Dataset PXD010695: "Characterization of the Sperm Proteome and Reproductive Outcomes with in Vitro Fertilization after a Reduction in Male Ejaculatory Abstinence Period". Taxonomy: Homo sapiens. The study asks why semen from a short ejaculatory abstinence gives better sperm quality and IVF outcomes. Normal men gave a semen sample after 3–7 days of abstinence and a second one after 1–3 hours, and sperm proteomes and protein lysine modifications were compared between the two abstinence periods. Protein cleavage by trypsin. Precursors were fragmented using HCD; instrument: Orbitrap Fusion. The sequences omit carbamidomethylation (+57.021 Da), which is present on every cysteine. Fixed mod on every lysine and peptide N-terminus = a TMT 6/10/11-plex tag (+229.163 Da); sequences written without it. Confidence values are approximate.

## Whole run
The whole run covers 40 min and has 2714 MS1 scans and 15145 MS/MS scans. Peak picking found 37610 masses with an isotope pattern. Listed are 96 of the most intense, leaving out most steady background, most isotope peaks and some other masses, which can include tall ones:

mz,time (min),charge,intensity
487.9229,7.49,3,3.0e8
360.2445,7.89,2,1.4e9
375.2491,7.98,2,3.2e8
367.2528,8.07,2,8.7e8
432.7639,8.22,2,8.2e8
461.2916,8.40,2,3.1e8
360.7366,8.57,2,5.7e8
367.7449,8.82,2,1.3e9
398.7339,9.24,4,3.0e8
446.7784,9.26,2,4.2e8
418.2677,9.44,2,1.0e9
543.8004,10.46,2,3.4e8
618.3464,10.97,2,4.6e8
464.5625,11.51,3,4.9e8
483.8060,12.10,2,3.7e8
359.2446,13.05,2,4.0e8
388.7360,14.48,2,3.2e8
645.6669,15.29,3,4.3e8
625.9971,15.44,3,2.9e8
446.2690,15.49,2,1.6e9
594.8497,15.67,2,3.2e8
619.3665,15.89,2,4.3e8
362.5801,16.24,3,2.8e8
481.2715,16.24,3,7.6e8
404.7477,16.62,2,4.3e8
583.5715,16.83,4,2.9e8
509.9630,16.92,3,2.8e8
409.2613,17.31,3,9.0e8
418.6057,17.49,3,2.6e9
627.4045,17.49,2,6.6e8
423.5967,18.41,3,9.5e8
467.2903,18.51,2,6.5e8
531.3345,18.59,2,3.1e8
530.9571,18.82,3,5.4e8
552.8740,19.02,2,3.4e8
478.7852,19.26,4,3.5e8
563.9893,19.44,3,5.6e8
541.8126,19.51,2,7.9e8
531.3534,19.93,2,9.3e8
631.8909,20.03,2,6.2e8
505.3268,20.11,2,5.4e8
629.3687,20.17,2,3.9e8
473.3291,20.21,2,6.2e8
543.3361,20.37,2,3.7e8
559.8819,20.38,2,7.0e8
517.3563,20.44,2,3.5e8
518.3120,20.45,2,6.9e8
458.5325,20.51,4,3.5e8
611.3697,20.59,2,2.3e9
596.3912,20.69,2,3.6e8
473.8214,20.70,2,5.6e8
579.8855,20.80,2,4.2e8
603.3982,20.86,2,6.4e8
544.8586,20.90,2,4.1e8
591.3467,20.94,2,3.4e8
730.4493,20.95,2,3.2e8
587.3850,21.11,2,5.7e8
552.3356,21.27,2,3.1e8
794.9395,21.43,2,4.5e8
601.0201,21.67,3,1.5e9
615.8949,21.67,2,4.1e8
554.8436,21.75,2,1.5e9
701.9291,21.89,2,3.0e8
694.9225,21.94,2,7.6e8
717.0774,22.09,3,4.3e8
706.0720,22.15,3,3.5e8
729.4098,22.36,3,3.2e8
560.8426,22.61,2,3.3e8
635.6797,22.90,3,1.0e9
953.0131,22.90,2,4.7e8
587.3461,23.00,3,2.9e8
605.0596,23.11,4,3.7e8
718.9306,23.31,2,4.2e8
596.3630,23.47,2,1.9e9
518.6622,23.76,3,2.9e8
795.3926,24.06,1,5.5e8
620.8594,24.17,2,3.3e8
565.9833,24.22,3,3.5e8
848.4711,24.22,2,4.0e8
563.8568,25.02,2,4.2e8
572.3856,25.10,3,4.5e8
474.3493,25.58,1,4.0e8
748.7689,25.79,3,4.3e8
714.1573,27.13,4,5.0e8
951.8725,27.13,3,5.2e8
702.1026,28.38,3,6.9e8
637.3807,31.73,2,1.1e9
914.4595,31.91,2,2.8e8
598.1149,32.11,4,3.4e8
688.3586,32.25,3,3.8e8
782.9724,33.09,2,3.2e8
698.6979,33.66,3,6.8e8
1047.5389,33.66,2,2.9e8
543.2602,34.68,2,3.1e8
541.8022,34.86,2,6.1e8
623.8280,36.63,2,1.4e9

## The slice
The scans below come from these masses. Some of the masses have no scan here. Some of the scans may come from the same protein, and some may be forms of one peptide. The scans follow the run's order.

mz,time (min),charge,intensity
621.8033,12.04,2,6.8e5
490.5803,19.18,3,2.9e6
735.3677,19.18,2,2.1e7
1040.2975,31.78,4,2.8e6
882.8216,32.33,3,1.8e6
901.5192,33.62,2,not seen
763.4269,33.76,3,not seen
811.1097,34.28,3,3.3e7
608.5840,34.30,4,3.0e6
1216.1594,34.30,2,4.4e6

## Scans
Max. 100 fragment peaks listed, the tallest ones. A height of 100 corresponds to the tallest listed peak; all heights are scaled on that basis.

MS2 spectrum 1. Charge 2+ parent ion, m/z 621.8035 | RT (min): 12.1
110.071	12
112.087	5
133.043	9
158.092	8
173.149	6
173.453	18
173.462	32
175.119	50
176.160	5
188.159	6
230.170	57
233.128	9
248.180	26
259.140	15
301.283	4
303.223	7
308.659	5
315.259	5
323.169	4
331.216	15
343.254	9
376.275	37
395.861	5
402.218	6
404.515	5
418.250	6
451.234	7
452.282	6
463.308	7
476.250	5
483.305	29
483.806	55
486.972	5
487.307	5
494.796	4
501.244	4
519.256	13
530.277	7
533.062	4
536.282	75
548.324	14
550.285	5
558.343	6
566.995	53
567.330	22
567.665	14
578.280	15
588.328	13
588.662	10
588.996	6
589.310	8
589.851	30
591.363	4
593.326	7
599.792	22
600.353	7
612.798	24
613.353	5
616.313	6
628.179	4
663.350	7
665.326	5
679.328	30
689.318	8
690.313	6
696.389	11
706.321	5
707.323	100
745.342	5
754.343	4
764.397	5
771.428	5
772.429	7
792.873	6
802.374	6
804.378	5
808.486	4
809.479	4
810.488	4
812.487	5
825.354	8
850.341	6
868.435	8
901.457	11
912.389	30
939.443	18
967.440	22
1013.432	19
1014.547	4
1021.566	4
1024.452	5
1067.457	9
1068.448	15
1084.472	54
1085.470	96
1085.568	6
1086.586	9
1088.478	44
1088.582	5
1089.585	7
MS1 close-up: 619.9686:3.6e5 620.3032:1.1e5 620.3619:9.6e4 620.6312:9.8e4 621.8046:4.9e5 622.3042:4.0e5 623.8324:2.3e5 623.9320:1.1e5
Sequence: TSCEPYTR [confident]
Fragment annotation: 112.087 is immonium R-17 | 133.043 is immonium C(cam) | 158.092 is y1-17 | 175.119 is y1 | 230.170 is cleaved tag | 259.140 is y2-17 | 303.223 is a1 | 331.216 is b1 | 418.250 is b2 | 519.256 is y4-17 | 536.282 is y4 | 550.285 is a3 | 578.280 is b3 | 612.798 is parent-18^2 | 665.326 is y5 | 679.328 is a4 | 689.318 is b4-18 | 707.323 is b4 | 804.378 is b5 | 825.354 is y6 | 912.389 is y7 | 939.443 is a6 | 967.440 is b6

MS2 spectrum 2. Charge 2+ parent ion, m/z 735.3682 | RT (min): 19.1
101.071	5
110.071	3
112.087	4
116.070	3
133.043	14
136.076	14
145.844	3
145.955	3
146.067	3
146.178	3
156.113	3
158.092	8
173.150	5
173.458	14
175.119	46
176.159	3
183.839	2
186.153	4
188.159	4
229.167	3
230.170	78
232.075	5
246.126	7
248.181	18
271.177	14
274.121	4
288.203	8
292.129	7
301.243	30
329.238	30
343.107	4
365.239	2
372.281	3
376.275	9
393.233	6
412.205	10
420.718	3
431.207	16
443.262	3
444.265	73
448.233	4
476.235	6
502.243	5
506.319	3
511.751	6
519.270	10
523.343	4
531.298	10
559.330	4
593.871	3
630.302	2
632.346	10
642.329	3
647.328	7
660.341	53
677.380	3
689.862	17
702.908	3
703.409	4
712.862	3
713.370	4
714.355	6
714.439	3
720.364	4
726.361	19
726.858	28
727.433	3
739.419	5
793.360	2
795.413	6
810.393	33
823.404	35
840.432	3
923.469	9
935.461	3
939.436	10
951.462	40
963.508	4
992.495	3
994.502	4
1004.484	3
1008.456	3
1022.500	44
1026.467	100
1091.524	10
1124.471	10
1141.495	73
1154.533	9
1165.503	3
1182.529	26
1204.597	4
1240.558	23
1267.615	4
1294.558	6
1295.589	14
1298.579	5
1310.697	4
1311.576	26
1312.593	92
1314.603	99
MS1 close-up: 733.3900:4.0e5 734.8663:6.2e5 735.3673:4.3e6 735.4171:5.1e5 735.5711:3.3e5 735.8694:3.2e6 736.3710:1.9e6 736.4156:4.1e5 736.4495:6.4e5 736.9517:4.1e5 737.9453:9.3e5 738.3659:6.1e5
Sequence: VDSEYQACLR [confident]
Fragment annotation: 101.071 is immonium Q | 112.087 is immonium R-17 | 133.043 is immonium C(cam) | 136.076 is immonium Y | 158.092 is y1-17 | 175.119 is y1 | 230.170 is cleaved tag | 232.075 is internal-AC | 246.126 is internal-CL-28 | 271.177 is y2-17 | 274.121 is internal-CL | 288.203 is y2 | 292.129 is internal-YQ | 301.243 is a1 | 329.238 is b1 | 431.207 is y3-17 | 444.265 is b2 | 448.233 is y3 | 502.243 is y4-17 | 519.270 is y4 | 531.298 is b3 | 630.302 is y5-17 | 632.346 is a4 | 642.329 is b4-18 | 647.328 is y5 | 660.341 is b4 | 726.361 is parent-18^2 | 726.858 is parent-17^2 | 793.360 is y6-17 | 795.413 is a5 | 810.393 is y6 | 823.404 is b5 | 923.469 is a6 | 939.436 is y7 | 951.462 is b6 | 994.502 is a7 | 1004.484 is b7-18 | 1008.456 is y8-18 | 1022.500 is b7 | 1026.467 is y8 | 1124.471 is y9-17 | 1141.495 is y9 | 1154.533 is a8 | 1165.503 is b8-17 | 1182.529 is b8

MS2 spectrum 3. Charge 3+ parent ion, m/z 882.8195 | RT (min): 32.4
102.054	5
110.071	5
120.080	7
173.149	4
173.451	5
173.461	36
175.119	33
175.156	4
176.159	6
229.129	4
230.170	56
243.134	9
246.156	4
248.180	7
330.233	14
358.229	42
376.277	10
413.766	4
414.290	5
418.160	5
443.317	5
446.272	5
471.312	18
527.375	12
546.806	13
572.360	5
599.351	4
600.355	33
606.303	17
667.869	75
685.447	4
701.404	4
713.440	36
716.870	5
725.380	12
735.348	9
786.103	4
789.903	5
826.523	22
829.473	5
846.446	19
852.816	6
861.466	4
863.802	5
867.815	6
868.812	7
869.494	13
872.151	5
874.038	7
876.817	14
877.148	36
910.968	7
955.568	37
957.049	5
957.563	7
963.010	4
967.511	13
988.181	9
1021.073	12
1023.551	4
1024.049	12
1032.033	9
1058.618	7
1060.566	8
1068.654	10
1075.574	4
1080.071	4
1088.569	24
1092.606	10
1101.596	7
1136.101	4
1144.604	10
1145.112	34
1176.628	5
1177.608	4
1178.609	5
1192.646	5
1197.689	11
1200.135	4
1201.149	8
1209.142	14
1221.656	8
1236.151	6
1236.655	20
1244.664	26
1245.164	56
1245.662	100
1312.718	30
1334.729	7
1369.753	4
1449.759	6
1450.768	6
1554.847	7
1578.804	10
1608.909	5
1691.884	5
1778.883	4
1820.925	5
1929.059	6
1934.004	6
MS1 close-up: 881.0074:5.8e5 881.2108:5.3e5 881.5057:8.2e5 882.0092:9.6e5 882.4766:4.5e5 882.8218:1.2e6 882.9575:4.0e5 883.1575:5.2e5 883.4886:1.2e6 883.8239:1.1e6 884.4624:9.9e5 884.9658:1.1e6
Sequence: QIEILELEDLEKECSLAR [confident]
Fragment annotation: 102.054 is immonium E | 175.119 is y1 | 229.129 is y2-17 | 230.170 is cleaved tag | 243.134 is internal-IE | 246.156 is y2 | 330.233 is a1 | 358.229 is b1 | 443.317 is a2 | 446.272 is y4 | 471.312 is b2 | 546.806 is y7^2 | 572.360 is a3 | 600.355 is b3 | 606.303 is y5 | 667.869 is y9^2 | 685.447 is a4 | 713.440 is b4 | 716.870 is y10-17^2 | 725.380 is y10^2 | 735.348 is y6 | 789.903 is y11^2 | 826.523 is b5 | 846.446 is y12^2 | 876.817 is parent-18^3 | 877.148 is parent-17^3 | 910.968 is y13^2 | 955.568 is b6 | 967.511 is y14^2 | 1021.073 is b13^2 | 1024.049 is y15^2 | 1068.654 is b7 | 1075.574 is y7-17 | 1088.569 is y16^2 | 1092.606 is y7 | 1136.101 is b15-17^2 | 1144.604 is b15^2 | 1145.112 is y17^2 | 1192.646 is b16-17^2 | 1197.689 is b8 | 1201.149 is b16^2 | 1221.656 is y8 | 1312.718 is b9 | 1334.729 is y9 | 1449.759 is y10 | 1450.768 is y10 iso1 | 1554.847 is b11 | 1578.804 is y11 | 1691.884 is y12 | 1820.925 is y13 | 1934.004 is y14

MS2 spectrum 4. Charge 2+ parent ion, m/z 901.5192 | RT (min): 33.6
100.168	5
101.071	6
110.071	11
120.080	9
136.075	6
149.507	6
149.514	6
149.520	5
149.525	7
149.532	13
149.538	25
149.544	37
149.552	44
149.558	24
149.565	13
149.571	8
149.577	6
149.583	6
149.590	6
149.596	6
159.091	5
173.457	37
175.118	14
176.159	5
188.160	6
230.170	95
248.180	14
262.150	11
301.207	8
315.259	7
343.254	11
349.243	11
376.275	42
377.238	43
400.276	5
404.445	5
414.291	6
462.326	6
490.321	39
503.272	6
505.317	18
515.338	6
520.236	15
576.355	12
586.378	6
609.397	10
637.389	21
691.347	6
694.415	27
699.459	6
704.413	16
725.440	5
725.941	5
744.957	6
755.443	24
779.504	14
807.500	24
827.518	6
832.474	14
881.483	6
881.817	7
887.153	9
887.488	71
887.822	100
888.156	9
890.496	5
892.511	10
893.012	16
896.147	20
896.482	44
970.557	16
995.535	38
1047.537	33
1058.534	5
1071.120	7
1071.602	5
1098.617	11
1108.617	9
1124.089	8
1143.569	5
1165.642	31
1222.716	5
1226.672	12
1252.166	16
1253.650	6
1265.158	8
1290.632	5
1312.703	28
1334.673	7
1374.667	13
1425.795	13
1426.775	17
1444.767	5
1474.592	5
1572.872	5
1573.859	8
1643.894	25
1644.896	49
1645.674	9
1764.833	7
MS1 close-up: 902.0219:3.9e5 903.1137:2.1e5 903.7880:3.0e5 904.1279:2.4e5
Sequence: FLFGIYQQAEK [confident]
Fragment annotation: 101.071 is immonium Q | 120.080 is immonium F | 136.075 is immonium Y | 230.170 is cleaved tag | 349.243 is a1 | 376.275 is y1 | 377.238 is b1 | 462.326 is a2 | 490.321 is b2 | 505.317 is y2 | 576.355 is y3 | 609.397 is a3 | 637.389 is b3 | 694.415 is b4 | 704.413 is y4 | 779.504 is a5 | 807.500 is b5 | 832.474 is y5 | 892.511 is parent-18^2 | 893.012 is parent-17^2 | 970.557 is b6 | 995.535 is y6 | 1098.617 is b7 | 1108.617 is y7 | 1165.642 is y8 | 1226.672 is b8 | 1312.703 is y9 | 1425.795 is y10

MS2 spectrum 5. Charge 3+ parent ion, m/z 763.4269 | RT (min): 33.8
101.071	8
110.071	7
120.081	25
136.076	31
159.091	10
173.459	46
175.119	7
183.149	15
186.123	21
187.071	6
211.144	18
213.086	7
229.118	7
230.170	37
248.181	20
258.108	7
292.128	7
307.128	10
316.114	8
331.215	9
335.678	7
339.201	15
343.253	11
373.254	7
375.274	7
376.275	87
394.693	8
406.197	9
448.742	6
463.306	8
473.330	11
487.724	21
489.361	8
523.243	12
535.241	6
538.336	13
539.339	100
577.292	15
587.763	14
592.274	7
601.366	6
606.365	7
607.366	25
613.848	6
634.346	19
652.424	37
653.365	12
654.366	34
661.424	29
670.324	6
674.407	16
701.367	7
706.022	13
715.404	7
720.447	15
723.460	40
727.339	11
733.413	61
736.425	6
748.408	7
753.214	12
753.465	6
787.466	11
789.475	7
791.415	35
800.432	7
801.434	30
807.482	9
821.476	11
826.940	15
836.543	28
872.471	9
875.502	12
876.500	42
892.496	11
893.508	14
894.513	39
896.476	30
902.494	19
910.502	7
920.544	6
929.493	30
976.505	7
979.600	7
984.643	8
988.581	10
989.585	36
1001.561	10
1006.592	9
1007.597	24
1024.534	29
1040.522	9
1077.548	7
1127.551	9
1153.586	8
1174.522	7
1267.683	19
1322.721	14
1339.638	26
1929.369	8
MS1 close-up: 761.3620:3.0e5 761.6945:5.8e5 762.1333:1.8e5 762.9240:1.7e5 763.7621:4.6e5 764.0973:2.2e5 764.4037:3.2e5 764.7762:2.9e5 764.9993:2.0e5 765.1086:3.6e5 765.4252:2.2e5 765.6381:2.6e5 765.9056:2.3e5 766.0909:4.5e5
Sequence: TMATVYQEEGILALYK [confident]
Fragment annotation: 101.071 is immonium Q | 136.076 is immonium Y | 230.170 is cleaved tag | 316.114 is internal-EEG | 331.215 is b1 | 376.275 is y1 | 539.339 is y2 | 634.346 is b4 | 652.424 is y3 | 715.404 is b5-18 | 723.460 is y4 | 733.413 is b5 | 836.543 is y5 | 896.476 is b6 | 1024.534 is b7 | 1153.586 is b8 | 1339.638 is b10

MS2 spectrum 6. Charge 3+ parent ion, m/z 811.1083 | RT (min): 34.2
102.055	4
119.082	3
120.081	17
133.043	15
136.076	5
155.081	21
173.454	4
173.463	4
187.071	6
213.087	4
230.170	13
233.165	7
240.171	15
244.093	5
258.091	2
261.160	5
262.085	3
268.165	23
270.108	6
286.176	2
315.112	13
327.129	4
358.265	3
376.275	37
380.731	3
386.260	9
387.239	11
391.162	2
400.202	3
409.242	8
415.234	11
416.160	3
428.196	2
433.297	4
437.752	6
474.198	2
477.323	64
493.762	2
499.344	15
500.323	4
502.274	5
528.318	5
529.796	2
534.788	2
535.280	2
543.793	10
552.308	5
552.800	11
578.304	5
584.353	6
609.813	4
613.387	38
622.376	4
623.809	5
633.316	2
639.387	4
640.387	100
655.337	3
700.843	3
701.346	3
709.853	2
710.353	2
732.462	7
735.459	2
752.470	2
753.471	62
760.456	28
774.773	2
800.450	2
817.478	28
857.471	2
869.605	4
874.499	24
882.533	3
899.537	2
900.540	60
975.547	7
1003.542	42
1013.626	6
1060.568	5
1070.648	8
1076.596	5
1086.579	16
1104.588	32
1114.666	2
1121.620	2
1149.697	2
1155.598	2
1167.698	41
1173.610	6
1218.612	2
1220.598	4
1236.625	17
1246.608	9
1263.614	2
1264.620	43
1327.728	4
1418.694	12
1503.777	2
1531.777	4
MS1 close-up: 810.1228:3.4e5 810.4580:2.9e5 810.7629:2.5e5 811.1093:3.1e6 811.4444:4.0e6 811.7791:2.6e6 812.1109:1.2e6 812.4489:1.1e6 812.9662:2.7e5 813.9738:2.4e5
Sequence: GVLNFGGETCPGLFLYTK [confident]
Fragment annotation: 102.055 is immonium E | 120.081 is immonium F | 133.043 is immonium C(cam) | 136.076 is immonium Y | 155.081 is internal-PG | 187.071 is internal-GE | 230.170 is cleaved tag | 233.165 is internal-LF-28 | 244.093 is internal-GGE | 258.091 is internal-CP | 261.160 is internal-LF | 262.085 is internal-TC | 268.165 is internal-PGL | 315.112 is internal-CPG | 358.265 is a2 | 376.275 is y1 | 386.260 is b2 | 391.162 is internal-FGGE | 415.234 is internal-PGLF | 416.160 is internal-TCPG | 428.196 is internal-CPGL | 477.323 is y2 | 499.344 is b3 | 528.318 is internal-PGLFL | 584.353 is y8^2 | 613.387 is b4 | 622.376 is y3-18 | 640.387 is y3 | 732.462 is a5 | 735.459 is y4-18 | 753.471 is y4 | 760.456 is b5 | 800.450 is b6-17 | 817.478 is b6 | 857.471 is b7-17 | 874.499 is b7 | 882.533 is y5-18 | 900.540 is y5 | 975.547 is a8 | 1003.542 is b8 | 1013.626 is y6 | 1070.648 is y7 | 1076.596 is a9 | 1086.579 is b9-18 | 1104.588 is b9 | 1149.697 is y8-18 | 1167.698 is y8 | 1236.625 is a10 | 1246.608 is b10-18 | 1264.620 is b10 | 1327.728 is y9 | 1418.694 is b12 | 1503.777 is a13 | 1531.777 is b13

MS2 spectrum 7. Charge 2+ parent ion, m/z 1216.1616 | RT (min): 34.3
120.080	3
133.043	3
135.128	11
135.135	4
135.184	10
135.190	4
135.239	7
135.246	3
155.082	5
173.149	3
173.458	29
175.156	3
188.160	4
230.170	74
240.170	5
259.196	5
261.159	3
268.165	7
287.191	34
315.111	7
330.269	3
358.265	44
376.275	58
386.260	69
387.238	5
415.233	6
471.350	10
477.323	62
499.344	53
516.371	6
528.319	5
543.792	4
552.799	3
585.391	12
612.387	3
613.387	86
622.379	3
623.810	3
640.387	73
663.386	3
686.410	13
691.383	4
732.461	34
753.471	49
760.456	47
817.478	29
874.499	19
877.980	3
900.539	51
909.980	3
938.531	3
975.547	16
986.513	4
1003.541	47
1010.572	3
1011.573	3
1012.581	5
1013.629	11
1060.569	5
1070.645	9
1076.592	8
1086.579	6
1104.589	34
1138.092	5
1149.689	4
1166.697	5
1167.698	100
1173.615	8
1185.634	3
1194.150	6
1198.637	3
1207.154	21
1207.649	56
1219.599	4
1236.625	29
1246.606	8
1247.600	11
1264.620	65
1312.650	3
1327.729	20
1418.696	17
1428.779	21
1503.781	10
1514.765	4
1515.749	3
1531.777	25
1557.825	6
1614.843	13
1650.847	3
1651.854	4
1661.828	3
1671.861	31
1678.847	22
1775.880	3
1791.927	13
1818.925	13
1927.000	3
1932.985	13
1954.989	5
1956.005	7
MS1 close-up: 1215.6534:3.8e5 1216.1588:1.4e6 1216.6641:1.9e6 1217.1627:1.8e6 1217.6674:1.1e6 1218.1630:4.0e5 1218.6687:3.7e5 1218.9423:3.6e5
Same neutral mass as scan 6, at another charge and at about the same time. Shared peaks include that scan's y2, y3, y4, y5, y6, y7, y8 and y9.
Sequence: GVLNFGGETCPGLFLYTK [confident]
Fragment annotation: 120.080 is immonium F | 133.043 is immonium C(cam) | 155.082 is internal-PG | 230.170 is cleaved tag | 259.196 is a1 | 261.159 is internal-LF | 268.165 is internal-PGL | 287.191 is b1 | 315.111 is internal-CPG | 358.265 is a2 | 376.275 is y1 | 386.260 is b2 | 415.233 is internal-PGLF | 471.350 is a3 | 477.323 is y2 | 499.344 is b3 | 528.319 is internal-PGLFL | 585.391 is a4 | 613.387 is b4 | 622.379 is y3-18 | 640.387 is y3 | 691.383 is internal-PGLFLY | 732.461 is a5 | 753.471 is y4 | 760.456 is b5 | 817.478 is b6 | 874.499 is b7 | 900.539 is y5 | 975.547 is a8 | 986.513 is b8-17 | 1003.541 is b8 | 1013.629 is y6 | 1070.645 is y7 | 1076.592 is a9 | 1086.579 is b9-18 | 1104.589 is b9 | 1149.689 is y8-18 | 1167.698 is y8 | 1207.154 is parent-18^2 | 1207.649 is parent-17^2 | 1236.625 is a10 | 1246.606 is b10-18 | 1247.600 is b10-17 | 1264.620 is b10 | 1327.729 is y9 | 1418.696 is b12 | 1428.779 is y10 | 1503.781 is a13 | 1514.765 is b13-17 | 1531.777 is b13 | 1557.825 is y11 | 1614.843 is y12 | 1650.847 is a14 | 1651.854 is a14 iso1 | 1661.828 is b14-17 | 1671.861 is y13 | 1678.847 is b14 | 1791.927 is b15 | 1818.925 is y14 | 1927.000 is a16 | 1932.985 is y15 | 1954.989 is b16 | 1956.005 is b16 iso1

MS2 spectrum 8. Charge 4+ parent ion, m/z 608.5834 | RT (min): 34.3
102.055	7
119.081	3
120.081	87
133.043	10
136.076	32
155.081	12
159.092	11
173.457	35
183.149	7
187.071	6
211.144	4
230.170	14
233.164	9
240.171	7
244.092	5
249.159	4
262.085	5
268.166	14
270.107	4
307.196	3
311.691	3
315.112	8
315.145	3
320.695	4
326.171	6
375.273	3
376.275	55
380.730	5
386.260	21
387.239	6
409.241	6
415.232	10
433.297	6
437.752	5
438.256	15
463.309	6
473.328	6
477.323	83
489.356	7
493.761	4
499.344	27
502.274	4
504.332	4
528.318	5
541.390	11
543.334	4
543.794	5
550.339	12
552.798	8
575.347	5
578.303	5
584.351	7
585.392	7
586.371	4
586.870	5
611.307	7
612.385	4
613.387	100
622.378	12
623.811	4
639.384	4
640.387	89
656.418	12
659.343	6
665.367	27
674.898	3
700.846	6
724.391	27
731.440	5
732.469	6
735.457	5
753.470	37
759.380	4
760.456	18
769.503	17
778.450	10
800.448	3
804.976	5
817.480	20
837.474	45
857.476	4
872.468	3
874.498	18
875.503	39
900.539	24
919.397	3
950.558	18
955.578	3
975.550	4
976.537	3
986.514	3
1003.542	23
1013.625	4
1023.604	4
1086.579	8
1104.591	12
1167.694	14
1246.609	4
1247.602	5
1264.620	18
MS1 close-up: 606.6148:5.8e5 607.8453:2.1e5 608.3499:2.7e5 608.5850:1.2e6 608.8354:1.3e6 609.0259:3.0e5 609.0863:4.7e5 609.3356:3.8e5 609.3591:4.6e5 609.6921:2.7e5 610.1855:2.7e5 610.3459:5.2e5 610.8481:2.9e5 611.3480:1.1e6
The same neutral mass as scan 6, in a different charge state and at about the same time. Shared peaks include scan 6's y1, y2, y3, y4, y5, y6, y8 and y8^2.
Sequence: GVLNFGGETCPGLFLYTK [confident]
Fragment annotation: 102.055 is immonium E | 120.081 is immonium F | 133.043 is immonium C(cam) | 136.076 is immonium Y | 155.081 is internal-PG | 187.071 is internal-GE | 230.170 is cleaved tag | 244.092 is internal-GGE | 262.085 is internal-TC | 268.166 is internal-PGL | 311.691 is y3-18^2 | 315.112 is internal-CPG | 320.695 is y3^2 | 376.275 is y1 | 386.260 is b2 | 415.232 is internal-PGLF | 477.323 is y2 | 499.344 is b3 | 528.318 is internal-PGLFL | 575.347 is y8-18^2 | 584.351 is y8^2 | 585.392 is a4 | 613.387 is b4 | 622.378 is y3-18 | 640.387 is y3 | 735.457 is y4-18 | 753.470 is y4 | 760.456 is b5 | 800.448 is b6-17 | 817.480 is b6 | 857.476 is b7-17 | 874.498 is b7 | 900.539 is y5 | 975.550 is a8 | 986.514 is b8-17 | 1003.542 is b8 | 1013.625 is y6 | 1086.579 is b9-18 | 1104.591 is b9 | 1167.694 is y8 | 1246.609 is b10-18 | 1247.602 is b10-17 | 1264.620 is b10

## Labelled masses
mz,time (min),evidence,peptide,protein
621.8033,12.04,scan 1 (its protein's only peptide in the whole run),TSCEPYTR,TUBGCP6 (rests on one peptide)
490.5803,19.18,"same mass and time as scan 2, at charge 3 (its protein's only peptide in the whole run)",VDSEYQACLR,MARCHF10 (rests on one peptide)
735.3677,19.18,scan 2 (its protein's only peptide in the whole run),VDSEYQACLR,MARCHF10 (rests on one peptide)
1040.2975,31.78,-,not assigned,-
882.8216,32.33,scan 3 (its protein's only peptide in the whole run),QIEILELEDLEKECSLAR,NUP160 (rests on one peptide)
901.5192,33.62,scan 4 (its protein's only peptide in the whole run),FLFGIYQQAEK,ACP2 (rests on one peptide)
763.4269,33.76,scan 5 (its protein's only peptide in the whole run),TMATVYQEEGILALYK,SLC25A21 (rests on one peptide)
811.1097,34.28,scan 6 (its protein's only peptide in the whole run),GVLNFGGETCPGLFLYTK,PRSS54 (rests on one peptide)
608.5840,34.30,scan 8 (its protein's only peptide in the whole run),GVLNFGGETCPGLFLYTK,PRSS54 (rests on one peptide)
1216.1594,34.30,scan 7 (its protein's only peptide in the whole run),GVLNFGGETCPGLFLYTK,PRSS54 (rests on one peptide)